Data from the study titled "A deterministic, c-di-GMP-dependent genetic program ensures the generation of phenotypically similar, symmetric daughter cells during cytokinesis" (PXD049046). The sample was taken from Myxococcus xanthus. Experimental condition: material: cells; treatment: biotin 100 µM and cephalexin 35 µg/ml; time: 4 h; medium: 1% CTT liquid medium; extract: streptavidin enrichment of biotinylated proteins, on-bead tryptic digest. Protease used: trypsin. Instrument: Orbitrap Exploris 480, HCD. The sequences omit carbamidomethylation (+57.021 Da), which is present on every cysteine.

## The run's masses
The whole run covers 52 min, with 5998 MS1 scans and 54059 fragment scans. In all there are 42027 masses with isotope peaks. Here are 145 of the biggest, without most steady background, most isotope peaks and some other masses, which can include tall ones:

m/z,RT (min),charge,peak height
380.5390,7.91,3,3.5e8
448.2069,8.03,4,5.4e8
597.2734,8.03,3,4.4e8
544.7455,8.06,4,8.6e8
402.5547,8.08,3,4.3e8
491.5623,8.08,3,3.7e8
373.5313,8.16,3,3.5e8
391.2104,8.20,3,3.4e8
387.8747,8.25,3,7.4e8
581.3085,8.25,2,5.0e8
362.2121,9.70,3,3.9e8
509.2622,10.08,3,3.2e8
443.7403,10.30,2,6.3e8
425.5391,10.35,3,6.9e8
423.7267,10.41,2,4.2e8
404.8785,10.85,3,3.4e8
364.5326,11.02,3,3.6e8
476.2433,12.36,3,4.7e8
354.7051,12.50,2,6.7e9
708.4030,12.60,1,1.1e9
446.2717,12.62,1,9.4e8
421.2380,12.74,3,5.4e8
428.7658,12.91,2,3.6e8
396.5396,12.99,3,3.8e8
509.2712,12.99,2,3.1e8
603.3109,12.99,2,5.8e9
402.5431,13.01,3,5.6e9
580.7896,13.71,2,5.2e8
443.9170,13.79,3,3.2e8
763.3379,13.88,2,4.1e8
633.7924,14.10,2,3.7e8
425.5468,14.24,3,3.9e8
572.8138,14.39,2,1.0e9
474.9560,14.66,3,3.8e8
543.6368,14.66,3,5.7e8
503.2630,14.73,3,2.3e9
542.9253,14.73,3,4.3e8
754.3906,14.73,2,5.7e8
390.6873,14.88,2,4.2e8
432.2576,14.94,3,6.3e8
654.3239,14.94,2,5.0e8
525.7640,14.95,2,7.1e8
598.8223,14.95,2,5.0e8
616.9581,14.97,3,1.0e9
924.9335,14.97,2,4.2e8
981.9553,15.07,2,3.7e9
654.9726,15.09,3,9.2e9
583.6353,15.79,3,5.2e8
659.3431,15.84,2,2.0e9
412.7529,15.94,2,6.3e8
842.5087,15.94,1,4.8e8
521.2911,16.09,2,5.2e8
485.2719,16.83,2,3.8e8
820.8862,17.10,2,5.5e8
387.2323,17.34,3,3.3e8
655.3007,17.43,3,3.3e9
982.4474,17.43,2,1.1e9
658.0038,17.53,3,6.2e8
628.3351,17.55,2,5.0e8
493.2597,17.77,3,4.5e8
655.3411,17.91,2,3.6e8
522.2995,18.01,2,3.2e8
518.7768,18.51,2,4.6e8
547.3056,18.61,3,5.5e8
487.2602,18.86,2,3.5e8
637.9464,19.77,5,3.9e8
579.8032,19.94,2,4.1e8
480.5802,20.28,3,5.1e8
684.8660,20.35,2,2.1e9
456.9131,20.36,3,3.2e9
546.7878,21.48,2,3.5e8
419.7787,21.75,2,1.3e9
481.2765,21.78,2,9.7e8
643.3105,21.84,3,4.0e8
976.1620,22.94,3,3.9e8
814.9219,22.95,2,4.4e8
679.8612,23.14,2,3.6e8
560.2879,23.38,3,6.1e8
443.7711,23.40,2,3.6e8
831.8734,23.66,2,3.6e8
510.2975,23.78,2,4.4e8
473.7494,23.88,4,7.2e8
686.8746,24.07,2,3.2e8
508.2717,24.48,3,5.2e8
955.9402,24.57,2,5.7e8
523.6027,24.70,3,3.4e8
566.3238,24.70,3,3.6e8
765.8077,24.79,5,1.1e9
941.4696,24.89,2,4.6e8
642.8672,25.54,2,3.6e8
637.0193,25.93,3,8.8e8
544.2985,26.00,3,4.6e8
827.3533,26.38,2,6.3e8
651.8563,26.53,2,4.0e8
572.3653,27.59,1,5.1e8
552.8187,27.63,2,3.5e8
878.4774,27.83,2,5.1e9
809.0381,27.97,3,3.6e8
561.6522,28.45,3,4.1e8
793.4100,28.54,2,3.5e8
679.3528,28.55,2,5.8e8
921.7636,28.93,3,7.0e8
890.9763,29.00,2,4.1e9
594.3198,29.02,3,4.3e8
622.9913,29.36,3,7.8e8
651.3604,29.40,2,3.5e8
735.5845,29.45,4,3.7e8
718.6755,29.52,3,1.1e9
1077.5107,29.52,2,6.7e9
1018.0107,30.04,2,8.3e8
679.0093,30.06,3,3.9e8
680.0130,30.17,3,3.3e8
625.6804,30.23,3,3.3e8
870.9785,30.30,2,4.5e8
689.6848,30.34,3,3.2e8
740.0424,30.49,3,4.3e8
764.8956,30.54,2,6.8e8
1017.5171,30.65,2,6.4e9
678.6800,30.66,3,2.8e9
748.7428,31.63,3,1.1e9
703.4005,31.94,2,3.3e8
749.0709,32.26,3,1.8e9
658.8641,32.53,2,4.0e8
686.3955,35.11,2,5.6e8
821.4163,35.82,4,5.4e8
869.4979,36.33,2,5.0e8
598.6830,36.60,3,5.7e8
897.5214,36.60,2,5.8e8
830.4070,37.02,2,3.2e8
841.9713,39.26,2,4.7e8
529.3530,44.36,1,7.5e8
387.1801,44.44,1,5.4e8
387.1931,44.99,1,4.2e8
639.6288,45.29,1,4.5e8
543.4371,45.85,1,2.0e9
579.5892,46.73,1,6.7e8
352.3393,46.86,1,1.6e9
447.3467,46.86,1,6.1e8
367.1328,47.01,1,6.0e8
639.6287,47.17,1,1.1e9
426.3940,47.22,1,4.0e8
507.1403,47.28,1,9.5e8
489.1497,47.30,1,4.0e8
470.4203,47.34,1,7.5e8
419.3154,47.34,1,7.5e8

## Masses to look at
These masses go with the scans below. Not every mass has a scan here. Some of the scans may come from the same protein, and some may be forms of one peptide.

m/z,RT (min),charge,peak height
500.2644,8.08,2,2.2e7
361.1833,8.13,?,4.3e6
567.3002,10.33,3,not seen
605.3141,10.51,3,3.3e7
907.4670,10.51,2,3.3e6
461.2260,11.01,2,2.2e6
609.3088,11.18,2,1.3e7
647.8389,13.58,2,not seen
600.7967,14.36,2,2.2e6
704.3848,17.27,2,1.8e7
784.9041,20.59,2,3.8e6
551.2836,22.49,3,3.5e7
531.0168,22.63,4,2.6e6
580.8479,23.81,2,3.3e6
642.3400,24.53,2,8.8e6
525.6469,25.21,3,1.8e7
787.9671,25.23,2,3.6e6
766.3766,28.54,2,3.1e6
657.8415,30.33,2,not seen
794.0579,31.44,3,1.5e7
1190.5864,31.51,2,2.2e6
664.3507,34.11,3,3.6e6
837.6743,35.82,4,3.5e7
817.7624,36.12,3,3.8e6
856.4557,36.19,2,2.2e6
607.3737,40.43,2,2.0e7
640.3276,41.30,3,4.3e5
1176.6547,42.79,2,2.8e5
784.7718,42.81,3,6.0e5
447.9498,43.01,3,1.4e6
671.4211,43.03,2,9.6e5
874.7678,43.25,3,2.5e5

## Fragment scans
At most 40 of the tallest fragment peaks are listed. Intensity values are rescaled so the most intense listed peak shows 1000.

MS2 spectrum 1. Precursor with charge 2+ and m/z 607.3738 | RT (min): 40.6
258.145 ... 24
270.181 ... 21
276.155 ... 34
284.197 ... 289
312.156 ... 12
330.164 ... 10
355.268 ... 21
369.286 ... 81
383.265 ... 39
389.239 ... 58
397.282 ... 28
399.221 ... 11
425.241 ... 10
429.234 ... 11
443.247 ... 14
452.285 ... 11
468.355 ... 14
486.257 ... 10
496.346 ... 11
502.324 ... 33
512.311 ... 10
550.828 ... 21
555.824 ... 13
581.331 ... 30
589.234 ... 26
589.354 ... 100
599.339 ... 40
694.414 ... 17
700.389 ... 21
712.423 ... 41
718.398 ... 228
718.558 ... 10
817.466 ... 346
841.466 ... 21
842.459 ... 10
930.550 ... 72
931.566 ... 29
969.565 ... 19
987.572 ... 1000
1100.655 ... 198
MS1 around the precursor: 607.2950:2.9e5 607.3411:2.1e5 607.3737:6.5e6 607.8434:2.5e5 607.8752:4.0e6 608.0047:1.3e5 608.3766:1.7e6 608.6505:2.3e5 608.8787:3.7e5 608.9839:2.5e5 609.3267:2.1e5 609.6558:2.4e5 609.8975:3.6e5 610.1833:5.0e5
Best match: ILGLVESLLEK (near certain)
Annotated peaks: 276.155 -> y2; 389.239 -> y3; 502.324 -> y4; 589.354 -> y5; 718.398 -> y6; 817.466 -> y7; 930.550 -> y8; 987.572 -> y9; 1100.655 -> y10; 550.828 -> y10++; 284.197 -> b3; 397.282 -> b4; 496.346 -> b5; 712.423 -> b7; 258.145 -> y2-H2O; 700.389 -> y6-H2O; 969.565 -> y9-H2O; 694.414 -> b7-H2O; 369.286 -> a4; 468.355 -> a5; 270.181 -> int. GLV; 312.156 -> int. ESL-H2O; 330.164 -> int. ESL; 383.265 -> int. LGLV; 399.221 -> int. GLVE; 429.234 -> int. LVES; 443.247 -> int. ESLL

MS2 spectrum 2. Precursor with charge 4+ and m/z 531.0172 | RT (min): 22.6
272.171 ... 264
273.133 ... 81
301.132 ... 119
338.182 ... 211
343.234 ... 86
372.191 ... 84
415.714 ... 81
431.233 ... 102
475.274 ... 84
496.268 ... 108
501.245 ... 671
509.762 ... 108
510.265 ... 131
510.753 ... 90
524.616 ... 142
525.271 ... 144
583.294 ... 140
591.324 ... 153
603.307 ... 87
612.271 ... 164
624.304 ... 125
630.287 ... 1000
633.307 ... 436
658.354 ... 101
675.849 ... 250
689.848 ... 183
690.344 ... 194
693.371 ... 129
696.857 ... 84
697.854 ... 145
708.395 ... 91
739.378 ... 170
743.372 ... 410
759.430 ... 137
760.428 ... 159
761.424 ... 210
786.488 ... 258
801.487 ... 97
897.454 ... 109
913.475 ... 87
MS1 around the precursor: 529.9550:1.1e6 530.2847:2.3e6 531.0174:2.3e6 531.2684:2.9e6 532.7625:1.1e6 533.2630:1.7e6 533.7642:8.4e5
Best match: LKGEGKEYDSTGLLEYYR (very likely)
Annotated peaks: 338.182 -> y2; 501.245 -> y3; 630.287 -> y4; 743.372 -> y5; 372.191 -> y5++; 913.475 -> y7; 510.753 -> b9++; 633.307 -> b12++; 689.848 -> b13++; 612.271 -> y4-H2O; 624.304 -> b12-H2O++; 690.344 -> b13++ M+1

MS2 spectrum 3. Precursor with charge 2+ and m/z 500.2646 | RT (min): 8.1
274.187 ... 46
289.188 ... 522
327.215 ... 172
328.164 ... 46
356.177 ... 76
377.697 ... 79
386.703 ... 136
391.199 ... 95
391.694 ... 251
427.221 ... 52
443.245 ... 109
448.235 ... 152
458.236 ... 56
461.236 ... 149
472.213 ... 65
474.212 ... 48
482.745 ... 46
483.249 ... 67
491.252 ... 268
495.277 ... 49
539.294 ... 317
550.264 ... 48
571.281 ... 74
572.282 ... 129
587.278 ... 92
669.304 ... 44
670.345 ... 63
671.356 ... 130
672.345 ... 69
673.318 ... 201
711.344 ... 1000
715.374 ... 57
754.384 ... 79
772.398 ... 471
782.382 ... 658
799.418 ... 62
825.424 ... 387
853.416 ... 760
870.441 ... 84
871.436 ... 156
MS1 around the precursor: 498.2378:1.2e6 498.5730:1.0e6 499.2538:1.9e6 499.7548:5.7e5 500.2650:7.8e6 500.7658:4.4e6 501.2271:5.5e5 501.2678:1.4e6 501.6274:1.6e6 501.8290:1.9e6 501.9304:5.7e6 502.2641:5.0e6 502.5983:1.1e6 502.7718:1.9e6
Best match: LGRPDGDAAK (near certain)
Annotated peaks: 289.188 -> y3; 461.236 -> y5; 673.318 -> y7; 327.215 -> b3; 539.294 -> b5; 711.344 -> b7; 356.177 -> b7++; 782.382 -> b8; 391.694 -> b8++; 853.416 -> b9; 754.384 -> a8; 825.424 -> a9

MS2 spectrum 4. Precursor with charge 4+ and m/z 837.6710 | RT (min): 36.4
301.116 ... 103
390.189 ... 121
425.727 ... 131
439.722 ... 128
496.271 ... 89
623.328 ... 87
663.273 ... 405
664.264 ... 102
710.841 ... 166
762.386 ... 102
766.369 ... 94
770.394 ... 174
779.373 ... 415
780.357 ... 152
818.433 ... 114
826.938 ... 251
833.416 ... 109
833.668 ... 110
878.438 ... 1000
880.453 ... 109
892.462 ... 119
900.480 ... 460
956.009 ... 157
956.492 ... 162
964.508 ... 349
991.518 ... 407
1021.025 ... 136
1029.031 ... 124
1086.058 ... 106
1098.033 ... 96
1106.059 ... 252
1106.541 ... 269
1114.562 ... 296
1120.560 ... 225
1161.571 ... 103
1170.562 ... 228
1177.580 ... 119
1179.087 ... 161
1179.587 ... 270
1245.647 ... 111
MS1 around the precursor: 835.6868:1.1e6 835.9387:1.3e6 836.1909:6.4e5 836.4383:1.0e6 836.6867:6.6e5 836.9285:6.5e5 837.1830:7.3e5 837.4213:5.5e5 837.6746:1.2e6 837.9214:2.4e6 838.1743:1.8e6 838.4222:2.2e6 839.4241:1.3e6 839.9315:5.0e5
Best match: unidentified

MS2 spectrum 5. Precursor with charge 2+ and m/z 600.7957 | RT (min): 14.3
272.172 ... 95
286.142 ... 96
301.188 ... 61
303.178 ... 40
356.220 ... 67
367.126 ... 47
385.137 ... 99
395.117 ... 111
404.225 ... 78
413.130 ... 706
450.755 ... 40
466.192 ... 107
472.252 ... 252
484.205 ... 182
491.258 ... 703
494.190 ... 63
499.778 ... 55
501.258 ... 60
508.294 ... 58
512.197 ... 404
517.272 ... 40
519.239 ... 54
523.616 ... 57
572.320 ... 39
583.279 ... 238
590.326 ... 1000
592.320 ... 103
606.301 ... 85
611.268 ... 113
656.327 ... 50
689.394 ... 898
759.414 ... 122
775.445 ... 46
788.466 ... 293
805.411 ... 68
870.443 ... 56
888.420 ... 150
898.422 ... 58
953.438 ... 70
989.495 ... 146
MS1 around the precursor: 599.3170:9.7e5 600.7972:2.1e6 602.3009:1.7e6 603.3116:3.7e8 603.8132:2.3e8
Best match: (pyro)-QDGEVVVSTQR (near certain)
Annotated peaks: 303.178 -> y2; 404.225 -> y3; 491.258 -> y4; 590.326 -> y5; 689.394 -> y6; 788.466 -> y7; 413.130 -> b4; 512.197 -> b5; 611.268 -> b6; 898.422 -> b9; 572.320 -> y5-H2O; 395.117 -> b4-H2O; 494.190 -> b5-H2O; 385.137 -> a4; 484.205 -> a5; 286.142 -> int. GEV

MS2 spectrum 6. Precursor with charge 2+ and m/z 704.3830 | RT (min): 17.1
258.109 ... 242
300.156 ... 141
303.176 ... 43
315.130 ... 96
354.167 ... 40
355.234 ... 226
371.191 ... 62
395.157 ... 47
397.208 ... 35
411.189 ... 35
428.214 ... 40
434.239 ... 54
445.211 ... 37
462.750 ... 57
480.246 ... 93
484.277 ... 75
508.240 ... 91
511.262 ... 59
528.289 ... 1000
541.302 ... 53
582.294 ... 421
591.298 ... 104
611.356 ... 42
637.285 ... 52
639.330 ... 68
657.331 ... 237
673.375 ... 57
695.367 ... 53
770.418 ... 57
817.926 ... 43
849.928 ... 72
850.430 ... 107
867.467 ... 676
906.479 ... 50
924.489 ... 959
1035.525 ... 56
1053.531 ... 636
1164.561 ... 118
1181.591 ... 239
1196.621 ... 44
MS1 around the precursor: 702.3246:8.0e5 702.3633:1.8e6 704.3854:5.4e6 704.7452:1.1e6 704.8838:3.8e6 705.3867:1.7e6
Best match: LLQEGPLEPQQR (near certain)
Annotated peaks: 303.176 -> y2; 528.289 -> y4; 657.331 -> y5; 770.418 -> y6; 867.467 -> y7; 434.239 -> y7++; 924.489 -> y8; 462.750 -> y8++; 1053.531 -> y9; 1181.591 -> y10; 591.298 -> y10++; 355.234 -> b3; 484.277 -> b4; 541.302 -> b5; 511.262 -> y4-NH3; 906.479 -> y8-H2O; 1035.525 -> y9-H2O; 1164.561 -> y10-NH3; 582.294 -> y10-H2O++; 258.109 -> int. QE; 315.130 -> int. QEG; 371.191 -> int. LQE; 397.208 -> int. EGPL; 428.214 -> int. LQEG

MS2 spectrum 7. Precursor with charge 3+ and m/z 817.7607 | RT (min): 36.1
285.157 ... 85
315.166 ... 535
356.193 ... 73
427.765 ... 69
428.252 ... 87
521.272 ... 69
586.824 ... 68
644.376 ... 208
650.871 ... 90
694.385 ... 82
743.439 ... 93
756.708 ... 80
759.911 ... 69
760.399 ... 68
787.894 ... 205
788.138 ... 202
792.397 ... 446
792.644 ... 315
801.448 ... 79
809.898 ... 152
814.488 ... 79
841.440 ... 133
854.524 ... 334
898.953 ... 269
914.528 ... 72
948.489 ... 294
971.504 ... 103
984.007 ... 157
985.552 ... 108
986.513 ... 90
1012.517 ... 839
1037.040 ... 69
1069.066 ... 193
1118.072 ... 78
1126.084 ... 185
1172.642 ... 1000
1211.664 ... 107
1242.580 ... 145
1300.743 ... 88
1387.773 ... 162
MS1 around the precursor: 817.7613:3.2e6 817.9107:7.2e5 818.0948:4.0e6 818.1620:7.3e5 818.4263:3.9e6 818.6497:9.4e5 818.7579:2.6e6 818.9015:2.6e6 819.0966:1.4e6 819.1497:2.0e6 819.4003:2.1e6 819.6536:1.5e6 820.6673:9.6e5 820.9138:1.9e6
Best match: SLNLGAVDYMSKPFNAVELLNR (near certain)
Annotated peaks: 644.376 -> y5; 743.439 -> y6; 814.488 -> y7; 1172.642 -> y10; 586.824 -> y10++; 1300.743 -> y11; 650.871 -> y11++; 1387.773 -> y12; 694.385 -> y12++; 759.911 -> y13++; 841.440 -> y14++; 898.953 -> y15++; 948.489 -> y16++; 984.007 -> y17++; 1012.517 -> y18++; 1069.066 -> y19++; 1126.084 -> y20++; 315.166 -> b3; 428.252 -> b4; 285.157 -> int. NLG; 356.193 -> int. NLGA

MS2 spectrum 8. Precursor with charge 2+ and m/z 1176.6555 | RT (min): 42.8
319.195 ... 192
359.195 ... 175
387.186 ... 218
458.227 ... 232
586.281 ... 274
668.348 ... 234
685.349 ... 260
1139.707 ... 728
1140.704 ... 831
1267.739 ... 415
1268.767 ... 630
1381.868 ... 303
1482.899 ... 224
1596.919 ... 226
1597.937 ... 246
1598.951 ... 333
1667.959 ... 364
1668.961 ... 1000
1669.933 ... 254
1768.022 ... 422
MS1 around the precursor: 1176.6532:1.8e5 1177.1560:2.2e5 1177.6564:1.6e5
Best match: ESGLAQVADTLQPEVVLLAVTAK (very likely)
Annotated peaks: 319.195 -> y3; 1139.707 -> y11; 1267.739 -> y12; 1596.919 -> y15; 1667.959 -> y16; 387.186 -> b4; 458.227 -> b5; 586.281 -> b6; 685.349 -> b7; 359.195 -> a4; 1140.704 -> y11 M+1

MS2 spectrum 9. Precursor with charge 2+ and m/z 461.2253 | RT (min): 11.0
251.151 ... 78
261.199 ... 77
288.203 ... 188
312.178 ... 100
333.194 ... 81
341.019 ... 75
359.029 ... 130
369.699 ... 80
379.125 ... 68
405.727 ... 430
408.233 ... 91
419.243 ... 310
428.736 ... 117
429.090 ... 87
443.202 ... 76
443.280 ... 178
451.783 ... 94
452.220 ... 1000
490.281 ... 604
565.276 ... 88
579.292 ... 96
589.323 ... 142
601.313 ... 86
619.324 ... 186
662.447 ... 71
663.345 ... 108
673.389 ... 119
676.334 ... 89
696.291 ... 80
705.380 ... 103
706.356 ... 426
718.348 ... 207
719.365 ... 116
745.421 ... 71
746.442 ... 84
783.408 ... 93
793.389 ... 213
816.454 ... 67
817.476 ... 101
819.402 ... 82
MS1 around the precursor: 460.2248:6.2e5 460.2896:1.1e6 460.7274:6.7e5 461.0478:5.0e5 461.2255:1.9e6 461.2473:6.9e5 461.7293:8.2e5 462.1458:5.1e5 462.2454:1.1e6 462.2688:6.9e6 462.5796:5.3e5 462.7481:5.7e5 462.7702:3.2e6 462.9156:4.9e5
Best match: QSSEAMIR (near certain)
Annotated peaks: 288.203 -> y2; 419.243 -> y3; 490.281 -> y4; 619.324 -> y5; 706.356 -> y6; 793.389 -> y7; 601.313 -> y5-H2O; 452.220 -> parent-H2O++

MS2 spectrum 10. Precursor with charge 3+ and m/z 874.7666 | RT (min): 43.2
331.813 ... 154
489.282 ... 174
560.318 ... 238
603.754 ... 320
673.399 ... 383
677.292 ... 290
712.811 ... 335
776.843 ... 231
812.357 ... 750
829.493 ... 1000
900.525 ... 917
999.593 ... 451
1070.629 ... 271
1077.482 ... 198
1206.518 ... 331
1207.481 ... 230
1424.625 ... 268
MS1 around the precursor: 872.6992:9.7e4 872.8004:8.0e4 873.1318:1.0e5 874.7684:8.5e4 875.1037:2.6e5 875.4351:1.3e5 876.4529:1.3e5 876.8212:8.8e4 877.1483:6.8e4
Best match: ADASFGRDEQEFAQAVAGVLANSIR (very likely)
Annotated peaks: 489.282 -> y4; 560.318 -> y5; 673.399 -> y6; 829.493 -> y8; 900.525 -> y9; 999.593 -> y10; 1070.629 -> y11; 1206.518 -> b11; 603.754 -> b11++; 677.292 -> b12++; 1424.625 -> b13; 712.811 -> b13++; 776.843 -> b14++; 812.357 -> b15++

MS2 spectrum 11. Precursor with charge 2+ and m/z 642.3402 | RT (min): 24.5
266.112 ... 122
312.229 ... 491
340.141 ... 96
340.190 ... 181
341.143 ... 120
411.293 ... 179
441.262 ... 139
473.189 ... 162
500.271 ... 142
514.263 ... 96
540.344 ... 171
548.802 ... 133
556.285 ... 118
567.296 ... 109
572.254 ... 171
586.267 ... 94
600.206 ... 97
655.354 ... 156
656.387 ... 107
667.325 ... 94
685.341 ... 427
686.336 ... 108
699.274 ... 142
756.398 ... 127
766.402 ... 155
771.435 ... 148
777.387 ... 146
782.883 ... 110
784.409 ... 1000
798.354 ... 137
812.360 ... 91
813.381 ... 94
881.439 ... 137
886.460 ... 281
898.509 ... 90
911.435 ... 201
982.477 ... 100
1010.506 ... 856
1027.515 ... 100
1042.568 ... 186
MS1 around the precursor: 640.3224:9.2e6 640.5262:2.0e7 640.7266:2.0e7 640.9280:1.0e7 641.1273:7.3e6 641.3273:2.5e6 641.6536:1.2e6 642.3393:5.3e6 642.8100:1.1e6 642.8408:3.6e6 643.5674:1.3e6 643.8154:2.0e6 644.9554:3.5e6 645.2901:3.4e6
Best match: VLVVEDEPEIAA (near certain)
Annotated peaks: 500.271 -> y5; 312.229 -> b3; 411.293 -> b4; 540.344 -> b5; 784.409 -> b7; 1010.506 -> b9; 766.402 -> b7-H2O; 340.190 -> int. PEI; 473.189 -> int. VEDE

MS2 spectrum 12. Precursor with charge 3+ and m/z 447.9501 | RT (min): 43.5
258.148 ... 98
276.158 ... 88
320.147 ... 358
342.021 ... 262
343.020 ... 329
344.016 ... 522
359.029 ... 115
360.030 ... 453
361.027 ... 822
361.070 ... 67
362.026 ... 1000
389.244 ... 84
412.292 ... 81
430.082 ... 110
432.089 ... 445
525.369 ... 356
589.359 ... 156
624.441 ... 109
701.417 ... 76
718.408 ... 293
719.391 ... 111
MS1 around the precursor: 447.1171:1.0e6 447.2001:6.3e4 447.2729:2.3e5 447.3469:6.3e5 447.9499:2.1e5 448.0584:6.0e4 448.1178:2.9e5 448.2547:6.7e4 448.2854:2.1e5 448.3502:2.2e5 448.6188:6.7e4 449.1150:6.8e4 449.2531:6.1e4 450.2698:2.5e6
Against scan 1, this peptide measures about 128.10 Da heavier. Shared peaks include scan 1's y2, y3, y5 and y6. Moved by the same mass: that scan's b3 to 412.292 (b4 here), b4 to 525.369 (b5 here), b5 to 624.441 (b6 here).
Best match: KILGLVESLLEK (near certain)
Annotated peaks: 276.158 -> y2; 389.244 -> y3; 589.359 -> y5; 718.408 -> y6; 412.292 -> b4; 525.369 -> b5; 624.441 -> b6; 258.148 -> y2-H2O

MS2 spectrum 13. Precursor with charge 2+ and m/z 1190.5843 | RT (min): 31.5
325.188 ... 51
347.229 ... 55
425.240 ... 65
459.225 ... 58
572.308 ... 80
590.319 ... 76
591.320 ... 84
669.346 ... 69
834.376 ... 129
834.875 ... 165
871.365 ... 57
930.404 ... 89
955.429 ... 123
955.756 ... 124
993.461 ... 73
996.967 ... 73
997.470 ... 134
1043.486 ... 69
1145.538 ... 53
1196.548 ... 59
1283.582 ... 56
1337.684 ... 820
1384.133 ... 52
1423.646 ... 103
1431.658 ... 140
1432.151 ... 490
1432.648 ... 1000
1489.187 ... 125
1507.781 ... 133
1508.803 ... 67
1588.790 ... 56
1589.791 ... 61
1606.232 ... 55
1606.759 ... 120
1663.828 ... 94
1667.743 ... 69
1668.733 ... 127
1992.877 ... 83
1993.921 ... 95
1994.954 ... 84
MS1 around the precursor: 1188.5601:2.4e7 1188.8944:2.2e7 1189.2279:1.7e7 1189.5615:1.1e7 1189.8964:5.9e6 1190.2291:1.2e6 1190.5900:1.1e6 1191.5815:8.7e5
Best match: VCVQDDGVGIPPDELHLVFDR (toss-up)
Annotated peaks: 1337.684 -> y11; 669.346 -> y11++; 1507.781 -> y13; 930.404 -> b9; 1043.486 -> b10

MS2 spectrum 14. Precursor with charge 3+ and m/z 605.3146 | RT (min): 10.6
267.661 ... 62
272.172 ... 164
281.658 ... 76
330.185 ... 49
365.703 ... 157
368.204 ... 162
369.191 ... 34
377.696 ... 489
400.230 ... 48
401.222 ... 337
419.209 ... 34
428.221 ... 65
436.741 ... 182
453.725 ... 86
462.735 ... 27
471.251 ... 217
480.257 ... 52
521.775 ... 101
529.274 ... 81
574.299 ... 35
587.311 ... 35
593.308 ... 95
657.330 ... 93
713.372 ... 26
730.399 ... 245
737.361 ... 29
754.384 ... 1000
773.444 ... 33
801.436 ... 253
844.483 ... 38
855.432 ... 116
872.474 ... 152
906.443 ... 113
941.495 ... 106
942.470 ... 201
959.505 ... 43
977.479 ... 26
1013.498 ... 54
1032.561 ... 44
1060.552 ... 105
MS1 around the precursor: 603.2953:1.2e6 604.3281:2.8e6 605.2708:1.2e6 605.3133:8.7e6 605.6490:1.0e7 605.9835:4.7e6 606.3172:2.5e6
Best match: NPRPPPAAASTPQEQPR (near certain)
Annotated peaks: 272.172 -> y2; 400.230 -> y3; 529.274 -> y4; 657.330 -> y5; 754.384 -> y6; 377.696 -> y6++; 855.432 -> y7; 428.221 -> y7++; 942.470 -> y8; 1013.498 -> y9; 368.204 -> b3; 281.658 -> b5++; 330.185 -> b6++; 730.399 -> b7; 365.703 -> b7++; 801.436 -> b8; 401.222 -> b8++; 872.474 -> b9; 436.741 -> b9++; 959.505 -> b10; 480.257 -> b10++; 1060.552 -> b11; 737.361 -> y6-NH3; 462.735 -> y8-H2O++; 713.372 -> b7-NH3; 941.495 -> b10-H2O; 471.251 -> b10-H2O++; 521.775 -> b11-H2O++; 773.444 -> a8; 844.483 -> a9; 1032.561 -> a11

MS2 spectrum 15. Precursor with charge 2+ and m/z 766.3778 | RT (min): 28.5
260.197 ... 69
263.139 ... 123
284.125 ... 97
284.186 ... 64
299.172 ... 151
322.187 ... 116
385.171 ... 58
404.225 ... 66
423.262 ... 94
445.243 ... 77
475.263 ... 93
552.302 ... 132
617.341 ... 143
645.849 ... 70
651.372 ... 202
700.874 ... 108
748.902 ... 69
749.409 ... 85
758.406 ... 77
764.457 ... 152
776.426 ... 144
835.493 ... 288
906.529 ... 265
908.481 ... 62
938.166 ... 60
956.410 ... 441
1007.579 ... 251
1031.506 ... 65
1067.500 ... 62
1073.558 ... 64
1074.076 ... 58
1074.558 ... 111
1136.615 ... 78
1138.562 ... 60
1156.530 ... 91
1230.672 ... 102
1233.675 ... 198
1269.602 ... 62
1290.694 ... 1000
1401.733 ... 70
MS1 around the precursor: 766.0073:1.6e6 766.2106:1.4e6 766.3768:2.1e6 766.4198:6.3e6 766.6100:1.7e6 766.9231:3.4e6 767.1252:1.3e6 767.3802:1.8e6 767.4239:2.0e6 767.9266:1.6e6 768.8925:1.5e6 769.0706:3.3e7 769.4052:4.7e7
Best match: VYLSLPSYDGDFR (very likely)
Annotated peaks: 322.187 -> y2; 956.410 -> y8; 1156.530 -> y10; 1269.602 -> y11; 263.139 -> b2; 445.243 -> b4-H2O
Likely also present: LQGPETAAIVEYIK/2 at m/z 766.42, with 260.197 -> y2; 299.172 -> b3; 423.262 -> y3; 552.302 -> y4; 651.372 -> y5; 764.457 -> y6; 835.493 -> y7; 906.529 -> y8; 1007.579 -> y9; 1136.615 -> y10; 1233.675 -> y11; 1290.694 -> y12

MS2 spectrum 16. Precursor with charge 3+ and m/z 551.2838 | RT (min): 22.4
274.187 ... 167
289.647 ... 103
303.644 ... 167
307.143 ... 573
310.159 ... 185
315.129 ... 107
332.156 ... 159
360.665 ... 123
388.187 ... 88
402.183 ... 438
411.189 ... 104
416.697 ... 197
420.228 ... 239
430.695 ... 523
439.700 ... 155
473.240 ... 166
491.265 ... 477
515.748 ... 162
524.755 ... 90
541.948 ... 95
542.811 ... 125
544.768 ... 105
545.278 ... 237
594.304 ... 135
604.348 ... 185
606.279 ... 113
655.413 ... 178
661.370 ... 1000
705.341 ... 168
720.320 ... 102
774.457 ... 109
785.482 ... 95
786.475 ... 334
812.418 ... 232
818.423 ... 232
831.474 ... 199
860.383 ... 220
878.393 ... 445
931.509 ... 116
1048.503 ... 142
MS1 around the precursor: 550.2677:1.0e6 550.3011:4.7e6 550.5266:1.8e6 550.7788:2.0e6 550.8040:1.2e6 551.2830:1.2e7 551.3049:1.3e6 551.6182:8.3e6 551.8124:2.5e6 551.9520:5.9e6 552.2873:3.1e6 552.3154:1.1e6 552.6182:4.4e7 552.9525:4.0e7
Best match: HGGK(bio)GGTGLGLAICK (very likely)
Annotated peaks: 307.143 -> y2; 420.228 -> y3; 491.265 -> y4; 604.348 -> y5; 661.370 -> y6; 774.457 -> y7; 831.474 -> y8; 606.279 -> b4; 303.644 -> b4++; 332.156 -> b5++; 720.320 -> b6; 360.665 -> b6++; 411.189 -> b7++; 878.393 -> b8; 439.700 -> b8++; 1048.503 -> b10; 524.755 -> b10++; 402.183 -> b7-H2O++; 860.383 -> b8-H2O; 430.695 -> b8-H2O++; 515.748 -> b10-H2O++; 545.278 -> parent-H2O+++

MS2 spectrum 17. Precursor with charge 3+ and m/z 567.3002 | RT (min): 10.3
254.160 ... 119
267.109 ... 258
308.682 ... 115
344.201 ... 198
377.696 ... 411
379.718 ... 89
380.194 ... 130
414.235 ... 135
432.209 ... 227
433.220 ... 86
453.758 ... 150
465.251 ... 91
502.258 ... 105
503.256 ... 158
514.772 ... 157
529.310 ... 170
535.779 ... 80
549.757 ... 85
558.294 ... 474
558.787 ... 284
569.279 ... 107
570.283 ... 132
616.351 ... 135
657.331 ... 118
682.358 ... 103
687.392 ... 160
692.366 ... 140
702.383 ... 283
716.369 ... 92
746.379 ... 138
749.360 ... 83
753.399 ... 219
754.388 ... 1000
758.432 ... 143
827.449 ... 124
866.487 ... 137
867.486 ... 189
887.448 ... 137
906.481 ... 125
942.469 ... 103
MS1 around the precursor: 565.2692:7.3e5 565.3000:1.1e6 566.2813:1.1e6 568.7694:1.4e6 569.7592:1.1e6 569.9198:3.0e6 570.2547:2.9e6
Relative to scan 14, the neutral mass is about 114.04 Da lighter. Recurring here: scan 14's y5, y6, y6++ and y8. Shifted by that mass, divided by the ion's charge: scan 14's b3 to 254.160 (b2 here), b7 to 616.351 (b6 here), b7++ to 308.682 (b6++ here), b8 to 687.392 (b7 here), b8++ to 344.201 (b7++ here).
Best match: PRPPPAAASTPQEQPR (very likely)
Annotated peaks: 657.331 -> y5; 754.388 -> y6; 377.696 -> y6++; 942.469 -> y8; 254.160 -> b2; 616.351 -> b6; 308.682 -> b6++; 687.392 -> b7; 344.201 -> b7++; 758.432 -> b8; 379.718 -> b8++; 569.279 -> y11-H2O++; 827.449 -> b9-H2O; 414.235 -> b9-H2O++; 465.251 -> b10-NH3++

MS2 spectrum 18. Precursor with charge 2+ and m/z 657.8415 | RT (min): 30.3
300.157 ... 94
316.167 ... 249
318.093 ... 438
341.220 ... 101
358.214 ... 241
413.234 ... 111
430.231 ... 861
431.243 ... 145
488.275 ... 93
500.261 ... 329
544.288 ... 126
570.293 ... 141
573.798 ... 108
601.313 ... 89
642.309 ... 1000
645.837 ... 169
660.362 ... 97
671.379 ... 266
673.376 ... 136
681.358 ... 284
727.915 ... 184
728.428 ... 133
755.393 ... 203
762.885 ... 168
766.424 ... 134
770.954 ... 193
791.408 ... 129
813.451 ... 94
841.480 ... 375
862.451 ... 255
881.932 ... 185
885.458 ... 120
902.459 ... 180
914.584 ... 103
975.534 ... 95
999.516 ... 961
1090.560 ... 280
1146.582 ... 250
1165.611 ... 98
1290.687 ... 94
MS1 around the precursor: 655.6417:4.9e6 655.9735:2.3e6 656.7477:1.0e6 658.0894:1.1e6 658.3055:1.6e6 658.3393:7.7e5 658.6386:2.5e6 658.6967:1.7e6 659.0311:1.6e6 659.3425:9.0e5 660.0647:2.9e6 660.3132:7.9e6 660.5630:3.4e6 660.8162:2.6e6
Best match: APFPFIPDPEGK (near certain)
Annotated peaks: 430.231 -> y4; 642.309 -> y6; 755.393 -> y7; 902.459 -> y8; 999.516 -> y9; 500.261 -> y9++; 1146.582 -> y10; 573.798 -> y10++; 316.167 -> b3; 673.376 -> b6; 885.458 -> b8; 358.214 -> int. PFI; 570.293 -> int. PFIPD
Likely also present: SDDMYASIDLAMDKIER/3 at m/z 658.30, with 318.093 -> b3; 791.408 -> y6; 862.451 -> y7; 975.534 -> y8; 1090.560 -> y9

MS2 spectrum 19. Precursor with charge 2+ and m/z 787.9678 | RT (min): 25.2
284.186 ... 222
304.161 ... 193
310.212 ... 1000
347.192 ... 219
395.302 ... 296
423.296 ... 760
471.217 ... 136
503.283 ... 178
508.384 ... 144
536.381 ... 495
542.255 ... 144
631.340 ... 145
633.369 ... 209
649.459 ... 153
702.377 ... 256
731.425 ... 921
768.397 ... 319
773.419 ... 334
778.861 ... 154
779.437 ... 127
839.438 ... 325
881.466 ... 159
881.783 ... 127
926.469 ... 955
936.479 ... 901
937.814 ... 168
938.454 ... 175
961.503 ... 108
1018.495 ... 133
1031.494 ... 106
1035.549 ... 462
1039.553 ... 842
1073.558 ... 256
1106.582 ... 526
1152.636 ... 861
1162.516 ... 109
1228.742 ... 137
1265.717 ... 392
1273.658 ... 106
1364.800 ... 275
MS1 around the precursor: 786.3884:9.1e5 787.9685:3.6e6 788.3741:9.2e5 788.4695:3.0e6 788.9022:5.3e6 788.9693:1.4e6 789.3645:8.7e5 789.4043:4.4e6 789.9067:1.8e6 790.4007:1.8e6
Best match: IPVILLSAHQGVAEK (near certain)
Annotated peaks: 347.192 -> y3; 503.283 -> y5; 631.340 -> y6; 768.397 -> y7; 839.438 -> y8; 926.469 -> y9; 1039.553 -> y10; 1152.636 -> y11; 1265.717 -> y12; 633.369 -> y12++; 1364.800 -> y13; 731.425 -> y14++; 310.212 -> b3; 423.296 -> b4; 536.381 -> b5; 649.459 -> b6; 1228.742 -> b12; 395.302 -> a4; 508.384 -> a5
Likely also present: VADGQAVYAGLLDER/2 at m/z 788.90, with 304.161 -> y2; 471.217 -> b5; 542.255 -> b6; 702.377 -> y6; 773.419 -> y7; 936.479 -> y8; 1035.549 -> y9; 1106.582 -> y10

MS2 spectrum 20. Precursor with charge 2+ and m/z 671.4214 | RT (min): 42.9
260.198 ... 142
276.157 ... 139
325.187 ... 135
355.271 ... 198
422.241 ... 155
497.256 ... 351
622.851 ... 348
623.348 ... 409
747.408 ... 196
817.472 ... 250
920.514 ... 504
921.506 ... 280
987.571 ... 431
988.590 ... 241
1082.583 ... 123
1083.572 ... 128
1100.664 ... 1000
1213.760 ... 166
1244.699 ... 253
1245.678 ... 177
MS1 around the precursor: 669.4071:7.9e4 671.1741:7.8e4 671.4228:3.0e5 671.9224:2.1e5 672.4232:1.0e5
Compared with scan 1, this peptide measures about 128.10 Da heavier. The peaks in common include that scan's y2, y7, y9 and y10.
Best match: KILGLVESLLEK (very likely)
Annotated peaks: 276.157 -> y2; 817.472 -> y7; 987.571 -> y9; 1100.664 -> y10; 1213.760 -> y11; 355.271 -> b3

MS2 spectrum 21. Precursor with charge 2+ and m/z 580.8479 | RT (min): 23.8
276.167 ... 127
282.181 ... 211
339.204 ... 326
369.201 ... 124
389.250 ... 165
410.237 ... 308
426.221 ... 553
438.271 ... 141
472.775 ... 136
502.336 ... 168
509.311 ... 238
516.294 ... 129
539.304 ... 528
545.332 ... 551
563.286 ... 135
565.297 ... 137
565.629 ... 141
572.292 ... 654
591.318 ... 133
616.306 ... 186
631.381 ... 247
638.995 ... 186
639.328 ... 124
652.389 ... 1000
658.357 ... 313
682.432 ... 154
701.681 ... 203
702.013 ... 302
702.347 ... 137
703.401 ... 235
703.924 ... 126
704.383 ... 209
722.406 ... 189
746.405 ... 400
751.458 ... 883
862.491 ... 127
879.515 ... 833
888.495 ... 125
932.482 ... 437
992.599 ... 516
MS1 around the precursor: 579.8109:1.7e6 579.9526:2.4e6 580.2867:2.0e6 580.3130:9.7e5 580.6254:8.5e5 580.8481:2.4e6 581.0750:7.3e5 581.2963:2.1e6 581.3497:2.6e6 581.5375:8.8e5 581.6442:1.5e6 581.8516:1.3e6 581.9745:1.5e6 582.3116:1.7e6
Best match: APLQVLLGHGR (near certain)
Annotated peaks: 369.201 -> y3; 426.221 -> y4; 539.304 -> y5; 652.389 -> y6; 751.458 -> y7; 879.515 -> y8; 992.599 -> y9; 545.332 -> y10++; 282.181 -> b3; 410.237 -> b4; 509.311 -> b5; 862.491 -> y8-NH3; 339.204 -> int. PLQ; 438.271 -> int. PLQV

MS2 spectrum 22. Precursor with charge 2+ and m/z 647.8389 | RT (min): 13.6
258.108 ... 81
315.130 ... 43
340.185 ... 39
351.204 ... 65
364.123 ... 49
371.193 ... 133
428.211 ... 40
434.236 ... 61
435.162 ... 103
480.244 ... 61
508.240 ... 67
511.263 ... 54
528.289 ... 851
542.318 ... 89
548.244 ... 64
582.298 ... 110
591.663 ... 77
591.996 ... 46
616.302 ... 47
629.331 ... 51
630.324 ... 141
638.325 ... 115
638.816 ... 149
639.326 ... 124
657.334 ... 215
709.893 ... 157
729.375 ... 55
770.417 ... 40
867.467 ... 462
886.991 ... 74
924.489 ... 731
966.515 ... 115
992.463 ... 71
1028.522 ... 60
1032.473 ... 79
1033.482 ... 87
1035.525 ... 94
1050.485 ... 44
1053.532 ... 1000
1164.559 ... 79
Against scan 6, this peptide measures about 113.09 Da lighter. Shared peaks include that scan's y4, y5, y6, y7, y7++, y8 and y9. Shifted by that mass: scan 6's b4 to 371.193 (b3 here), b5 to 428.211 (b4 here).
Best match: LQEGPLEPQQR (near certain)
Annotated peaks: 528.289 -> y4; 657.334 -> y5; 770.417 -> y6; 867.467 -> y7; 434.236 -> y7++; 924.489 -> y8; 1053.532 -> y9; 371.193 -> b3; 428.211 -> b4; 511.263 -> y4-NH3; 1035.525 -> y9-H2O; 1164.559 -> y10-NH3; 582.298 -> y10-H2O++; 508.240 -> b5-NH3; 639.326 -> parent-NH3++; 258.108 -> int. QE; 315.130 -> int. QEG; 340.185 -> int. PLE

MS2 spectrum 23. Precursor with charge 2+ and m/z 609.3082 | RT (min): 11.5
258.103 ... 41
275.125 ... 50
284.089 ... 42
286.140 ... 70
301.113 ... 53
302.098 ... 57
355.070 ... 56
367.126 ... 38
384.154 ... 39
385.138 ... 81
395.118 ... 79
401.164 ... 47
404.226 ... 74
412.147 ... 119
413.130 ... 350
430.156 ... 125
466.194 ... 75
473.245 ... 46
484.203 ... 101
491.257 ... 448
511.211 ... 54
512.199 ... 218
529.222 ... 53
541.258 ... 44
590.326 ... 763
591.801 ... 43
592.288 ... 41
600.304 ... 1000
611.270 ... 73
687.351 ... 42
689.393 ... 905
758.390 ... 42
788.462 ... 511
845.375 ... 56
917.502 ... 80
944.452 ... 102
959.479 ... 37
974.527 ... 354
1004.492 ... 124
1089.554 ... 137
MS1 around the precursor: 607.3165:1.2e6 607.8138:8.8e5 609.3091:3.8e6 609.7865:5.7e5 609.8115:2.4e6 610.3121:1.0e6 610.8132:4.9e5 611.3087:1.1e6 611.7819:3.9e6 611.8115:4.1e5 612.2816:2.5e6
Against scan 5, this peptide measures about 17.03 Da heavier. Shared peaks include that scan's y3, y4, y5, y6 and y7. Shifted by that mass: scan 5's b4 to 430.156, b5 to 529.222.
Best match: QDGEVVVSTQR (near certain)
Annotated peaks: 404.226 -> y3; 491.257 -> y4; 590.326 -> y5; 689.393 -> y6; 788.462 -> y7; 917.502 -> y8; 974.527 -> y9; 1089.554 -> y10; 301.113 -> b3; 430.156 -> b4; 529.222 -> b5; 473.245 -> y4-H2O; 284.089 -> b3-NH3; 412.147 -> b4-H2O; 413.130 -> b4-NH3; 511.211 -> b5-H2O; 512.199 -> b5-NH3; 611.270 -> b6-NH3; 600.304 -> parent-H2O++; 286.140 -> int. GEV; 302.098 -> int. DGE; 401.164 -> int. DGEV

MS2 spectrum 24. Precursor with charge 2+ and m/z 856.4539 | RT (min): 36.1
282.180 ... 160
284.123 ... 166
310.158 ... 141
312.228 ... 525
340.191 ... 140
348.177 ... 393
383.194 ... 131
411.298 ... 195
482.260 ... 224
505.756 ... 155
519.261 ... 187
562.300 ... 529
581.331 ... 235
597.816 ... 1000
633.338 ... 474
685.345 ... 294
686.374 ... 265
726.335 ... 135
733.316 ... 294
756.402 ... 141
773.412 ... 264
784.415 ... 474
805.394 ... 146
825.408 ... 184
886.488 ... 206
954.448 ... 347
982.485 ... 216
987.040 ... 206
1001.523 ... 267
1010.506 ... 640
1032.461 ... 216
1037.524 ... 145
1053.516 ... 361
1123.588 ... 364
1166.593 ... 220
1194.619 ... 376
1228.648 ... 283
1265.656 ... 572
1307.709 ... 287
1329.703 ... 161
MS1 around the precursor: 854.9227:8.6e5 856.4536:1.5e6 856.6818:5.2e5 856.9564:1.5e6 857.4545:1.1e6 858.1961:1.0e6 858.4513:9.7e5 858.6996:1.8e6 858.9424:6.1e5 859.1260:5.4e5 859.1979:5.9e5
Against scan 11, the neutral mass is about 428.23 Da heavier. Shared peaks include scan 11's b3, b4, b7 and b9.
Best match: VLVVEDEPEIAAVLSE (near certain)
Annotated peaks: 348.177 -> y3; 312.228 -> b3; 411.298 -> b4; 784.415 -> b7; 1010.506 -> b9; 1123.588 -> b10; 1194.619 -> b11; 1265.656 -> b12; 482.260 -> int. PEIAA; 581.331 -> int. PEIAAV

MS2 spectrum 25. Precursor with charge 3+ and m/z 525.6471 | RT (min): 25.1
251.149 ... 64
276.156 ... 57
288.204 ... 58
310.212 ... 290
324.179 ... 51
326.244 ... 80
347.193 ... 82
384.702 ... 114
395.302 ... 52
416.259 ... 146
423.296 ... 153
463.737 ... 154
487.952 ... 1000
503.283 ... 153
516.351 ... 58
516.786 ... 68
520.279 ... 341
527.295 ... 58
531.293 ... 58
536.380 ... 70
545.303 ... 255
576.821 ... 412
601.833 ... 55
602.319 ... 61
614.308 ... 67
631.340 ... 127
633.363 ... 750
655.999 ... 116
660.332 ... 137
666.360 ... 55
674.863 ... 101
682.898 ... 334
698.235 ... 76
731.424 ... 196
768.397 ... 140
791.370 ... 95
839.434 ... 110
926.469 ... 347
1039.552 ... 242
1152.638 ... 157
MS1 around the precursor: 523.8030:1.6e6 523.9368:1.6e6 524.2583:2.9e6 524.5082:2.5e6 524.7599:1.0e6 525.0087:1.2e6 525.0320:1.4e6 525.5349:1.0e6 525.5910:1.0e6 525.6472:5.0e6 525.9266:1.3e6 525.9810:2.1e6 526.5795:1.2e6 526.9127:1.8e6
The same neutral mass as scan 19, in a different charge state and at about the same time. The peaks in common include scan 19's y6, y7, y8, y9, y10, y11, y12++ and y14++.
Best match: IPVILLSAHQGVAEK (near certain)
Annotated peaks: 276.156 -> y2; 347.193 -> y3; 503.283 -> y5; 631.340 -> y6; 768.397 -> y7; 384.702 -> y7++; 839.434 -> y8; 926.469 -> y9; 463.737 -> y9++; 1039.552 -> y10; 520.279 -> y10++; 1152.638 -> y11; 576.821 -> y11++; 633.363 -> y12++; 682.898 -> y13++; 731.424 -> y14++; 487.952 -> y14+++; 310.212 -> b3; 423.296 -> b4; 536.380 -> b5; 614.308 -> y6-NH3; 395.302 -> a4; 326.244 -> int. VIL

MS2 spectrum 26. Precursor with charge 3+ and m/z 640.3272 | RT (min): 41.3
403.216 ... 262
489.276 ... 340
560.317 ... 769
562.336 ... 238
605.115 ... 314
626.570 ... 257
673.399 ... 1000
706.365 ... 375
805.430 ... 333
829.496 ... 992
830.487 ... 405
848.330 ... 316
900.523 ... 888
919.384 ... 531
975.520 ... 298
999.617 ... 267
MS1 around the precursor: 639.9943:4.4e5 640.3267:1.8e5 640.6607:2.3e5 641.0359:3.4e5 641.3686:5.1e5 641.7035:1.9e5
Best match: DEQEFAQAVAGVLANSIR at M+1 (very likely)
Annotated peaks: 489.276 -> y4; 560.317 -> y5; 673.399 -> y6; 829.496 -> y8; 900.523 -> y9; 848.330 -> b7; 919.384 -> b8

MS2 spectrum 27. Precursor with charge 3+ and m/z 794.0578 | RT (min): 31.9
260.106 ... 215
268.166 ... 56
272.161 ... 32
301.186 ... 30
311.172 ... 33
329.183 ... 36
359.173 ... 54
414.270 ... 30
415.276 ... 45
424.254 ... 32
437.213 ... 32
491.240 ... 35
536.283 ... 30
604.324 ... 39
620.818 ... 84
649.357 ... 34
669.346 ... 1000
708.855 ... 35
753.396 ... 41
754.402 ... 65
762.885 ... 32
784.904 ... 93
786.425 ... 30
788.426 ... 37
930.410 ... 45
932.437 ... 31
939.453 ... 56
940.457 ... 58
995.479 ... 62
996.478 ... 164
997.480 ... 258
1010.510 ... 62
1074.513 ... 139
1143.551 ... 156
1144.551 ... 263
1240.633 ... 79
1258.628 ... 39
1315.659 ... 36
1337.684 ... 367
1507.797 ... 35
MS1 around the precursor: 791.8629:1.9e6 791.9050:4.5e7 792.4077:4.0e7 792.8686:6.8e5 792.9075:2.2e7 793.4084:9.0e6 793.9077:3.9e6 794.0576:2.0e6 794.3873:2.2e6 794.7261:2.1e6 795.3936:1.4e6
Best match: VCVQDDGVGIPPDELHLVFDR (near certain)
Annotated peaks: 437.213 -> y3; 536.283 -> y4; 649.357 -> y5; 786.425 -> y6; 1240.633 -> y10; 620.818 -> y10++; 1337.684 -> y11; 669.346 -> y11++; 1507.797 -> y13; 754.402 -> y13++; 260.106 -> b2; 359.173 -> b3; 930.410 -> b9; 268.166 -> int. GIP

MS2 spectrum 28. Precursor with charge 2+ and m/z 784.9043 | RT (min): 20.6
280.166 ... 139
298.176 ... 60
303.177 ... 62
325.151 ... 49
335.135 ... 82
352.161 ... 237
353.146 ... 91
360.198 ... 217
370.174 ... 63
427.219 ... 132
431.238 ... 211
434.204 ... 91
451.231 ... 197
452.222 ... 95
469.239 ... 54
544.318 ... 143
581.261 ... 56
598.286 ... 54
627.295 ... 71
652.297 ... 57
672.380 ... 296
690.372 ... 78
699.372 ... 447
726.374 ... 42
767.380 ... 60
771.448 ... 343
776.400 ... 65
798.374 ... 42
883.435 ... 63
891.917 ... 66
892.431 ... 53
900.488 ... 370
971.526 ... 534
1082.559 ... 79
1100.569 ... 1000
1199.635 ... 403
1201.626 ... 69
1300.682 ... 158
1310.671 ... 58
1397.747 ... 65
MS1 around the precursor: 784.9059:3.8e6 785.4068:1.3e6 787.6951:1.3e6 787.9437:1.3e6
Best match: GNPTVEAEVQLAGGAR (near certain)
Annotated peaks: 303.177 -> y3; 360.198 -> y4; 431.238 -> y5; 544.318 -> y6; 672.380 -> y7; 771.448 -> y8; 900.488 -> y9; 971.526 -> y10; 1100.569 -> y11; 1199.635 -> y12; 1300.682 -> y13; 1397.747 -> y14; 699.372 -> y14++; 370.174 -> b4; 469.239 -> b5; 598.286 -> b6; 798.374 -> b8; 1082.559 -> y11-H2O; 690.372 -> y14-H2O++; 352.161 -> b4-H2O; 353.146 -> b4-NH3; 451.231 -> b5-H2O; 581.261 -> b6-NH3; 652.297 -> b7-NH3; 776.400 -> parent-NH3++; 280.166 -> int. PTV-H2O; 298.176 -> int. PTV; 427.219 -> int. PTVE; 627.295 -> int. PTVEAE

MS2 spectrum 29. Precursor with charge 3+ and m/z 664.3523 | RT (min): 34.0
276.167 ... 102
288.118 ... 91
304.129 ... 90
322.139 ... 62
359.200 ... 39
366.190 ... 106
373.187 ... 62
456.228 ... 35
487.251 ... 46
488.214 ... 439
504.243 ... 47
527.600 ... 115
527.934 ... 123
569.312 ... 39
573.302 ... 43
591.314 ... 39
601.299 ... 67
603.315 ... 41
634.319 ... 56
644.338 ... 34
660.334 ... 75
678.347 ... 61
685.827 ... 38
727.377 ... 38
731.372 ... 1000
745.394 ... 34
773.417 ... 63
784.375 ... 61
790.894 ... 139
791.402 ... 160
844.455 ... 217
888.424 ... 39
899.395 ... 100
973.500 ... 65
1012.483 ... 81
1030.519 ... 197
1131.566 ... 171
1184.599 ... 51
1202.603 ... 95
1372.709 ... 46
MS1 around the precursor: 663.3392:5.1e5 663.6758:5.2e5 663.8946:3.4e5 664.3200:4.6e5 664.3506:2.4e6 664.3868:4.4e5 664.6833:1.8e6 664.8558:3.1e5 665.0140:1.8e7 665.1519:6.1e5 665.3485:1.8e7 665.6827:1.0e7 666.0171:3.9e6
Best match: TLPVPLMNILN(deam)GGAHADTR (very likely)
Annotated peaks: 276.167 -> y2; 784.375 -> y8; 899.395 -> y9; 1012.483 -> y10; 685.827 -> y13++; 790.894 -> y15++; 373.187 -> y3-H2O; 791.402 -> y15++ M+1

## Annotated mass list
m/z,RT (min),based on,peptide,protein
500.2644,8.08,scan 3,LGRPDGDAAK,histidine kinase (Q1D3G7)
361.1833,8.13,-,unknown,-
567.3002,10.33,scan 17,PRPPPAAASTPQEQPR,histidine kinase (Q1D3G7)
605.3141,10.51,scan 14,NPRPPPAAASTPQEQPR,histidine kinase (Q1D3G7)
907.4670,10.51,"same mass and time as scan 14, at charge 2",NPRPPPAAASTPQEQPR,histidine kinase (Q1D3G7)
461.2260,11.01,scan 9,QSSEAMIR,histidine kinase (Q1D3G7)
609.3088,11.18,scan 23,QDGEVVVSTQR,histidine kinase (Q1D3G7)
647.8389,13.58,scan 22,LQEGPLEPQQR,histidine kinase (Q1D3G7)
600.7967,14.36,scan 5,(pyro)-QDGEVVVSTQR,histidine kinase (Q1D3G7)
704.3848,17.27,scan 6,LLQEGPLEPQQR,histidine kinase (Q1D3G7)
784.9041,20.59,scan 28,GNPTVEAEVQLAGGAR,eno
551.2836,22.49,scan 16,HGGK(bio)GGTGLGLAICK,histidine kinase (Q1D3G7)
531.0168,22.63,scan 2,LKGEGKEYDSTGLLEYYR,eno
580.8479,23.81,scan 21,APLQVLLGHGR,histidine kinase (Q1D3G7)
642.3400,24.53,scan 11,VLVVEDEPEIAA,histidine kinase (Q1D3G7)
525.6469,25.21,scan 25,IPVILLSAHQGVAEK,histidine kinase (Q1D3G7)
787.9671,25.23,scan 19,IPVILLSAHQGVAEK,histidine kinase (Q1D3G7)
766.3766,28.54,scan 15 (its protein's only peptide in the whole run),VYLSLPSYDGDFR,Putative alanine dehydrogenase (A0AAE6G7B8) (rests on one peptide)
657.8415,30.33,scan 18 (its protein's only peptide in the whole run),APFPFIPDPEGK,thioredoxin-dependent peroxiredoxin (A0AAE6G583) (rests on one peptide)
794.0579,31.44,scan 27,VCVQDDGVGIPPDELHLVFDR,histidine kinase (Q1D3G7)
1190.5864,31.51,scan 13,VCVQDDGVGIPPDELHLVFDR (uncertain),"histidine kinase (Q1D3G7), if the peptide is right"
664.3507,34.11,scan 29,TLPVPLMNILN(deam)GGAHADTR,eno
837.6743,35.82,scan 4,unknown,-
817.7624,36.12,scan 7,SLNLGAVDYMSKPFNAVELLNR,histidine kinase (Q1D3G7)
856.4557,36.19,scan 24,VLVVEDEPEIAAVLSE,histidine kinase (Q1D3G7)
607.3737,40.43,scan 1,ILGLVESLLEK,histidine kinase (Q1D3G7)
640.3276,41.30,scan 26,DEQEFAQAVAGVLANSIR at M+1,histidine kinase (Q1D3G7)
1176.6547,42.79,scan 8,ESGLAQVADTLQPEVVLLAVTAK,histidine kinase (Q1D3G7)
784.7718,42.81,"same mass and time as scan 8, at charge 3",ESGLAQVADTLQPEVVLLAVTAK,histidine kinase (Q1D3G7)
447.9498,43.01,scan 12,KILGLVESLLEK,histidine kinase (Q1D3G7)
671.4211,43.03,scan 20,KILGLVESLLEK,histidine kinase (Q1D3G7)
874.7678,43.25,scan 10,ADASFGRDEQEFAQAVAGVLANSIR,histidine kinase (Q1D3G7)

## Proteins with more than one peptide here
- Scans 1, 3, 5, 6, 7, 8, 9, 10, 11, 12, 14, 16, 17, 19, 20, 21, 22, 23, 24, 25, 26 and 27: 19 peptides of histidine kinase (MXAN_4640, Q1D3G7). These scans cover residues 38-60, 263-287, 340-370, 374-385, 458-499, 502-516, 551-583, 639-653 and 656-677 of its 836 residues. Scan 13 may belong here too.
- Scans 2, 28 and 29: 3 peptides of Enolase (eno, Q1D401). These scans cover residues 17-32, 141-159 and 258-275 of its 432 residues.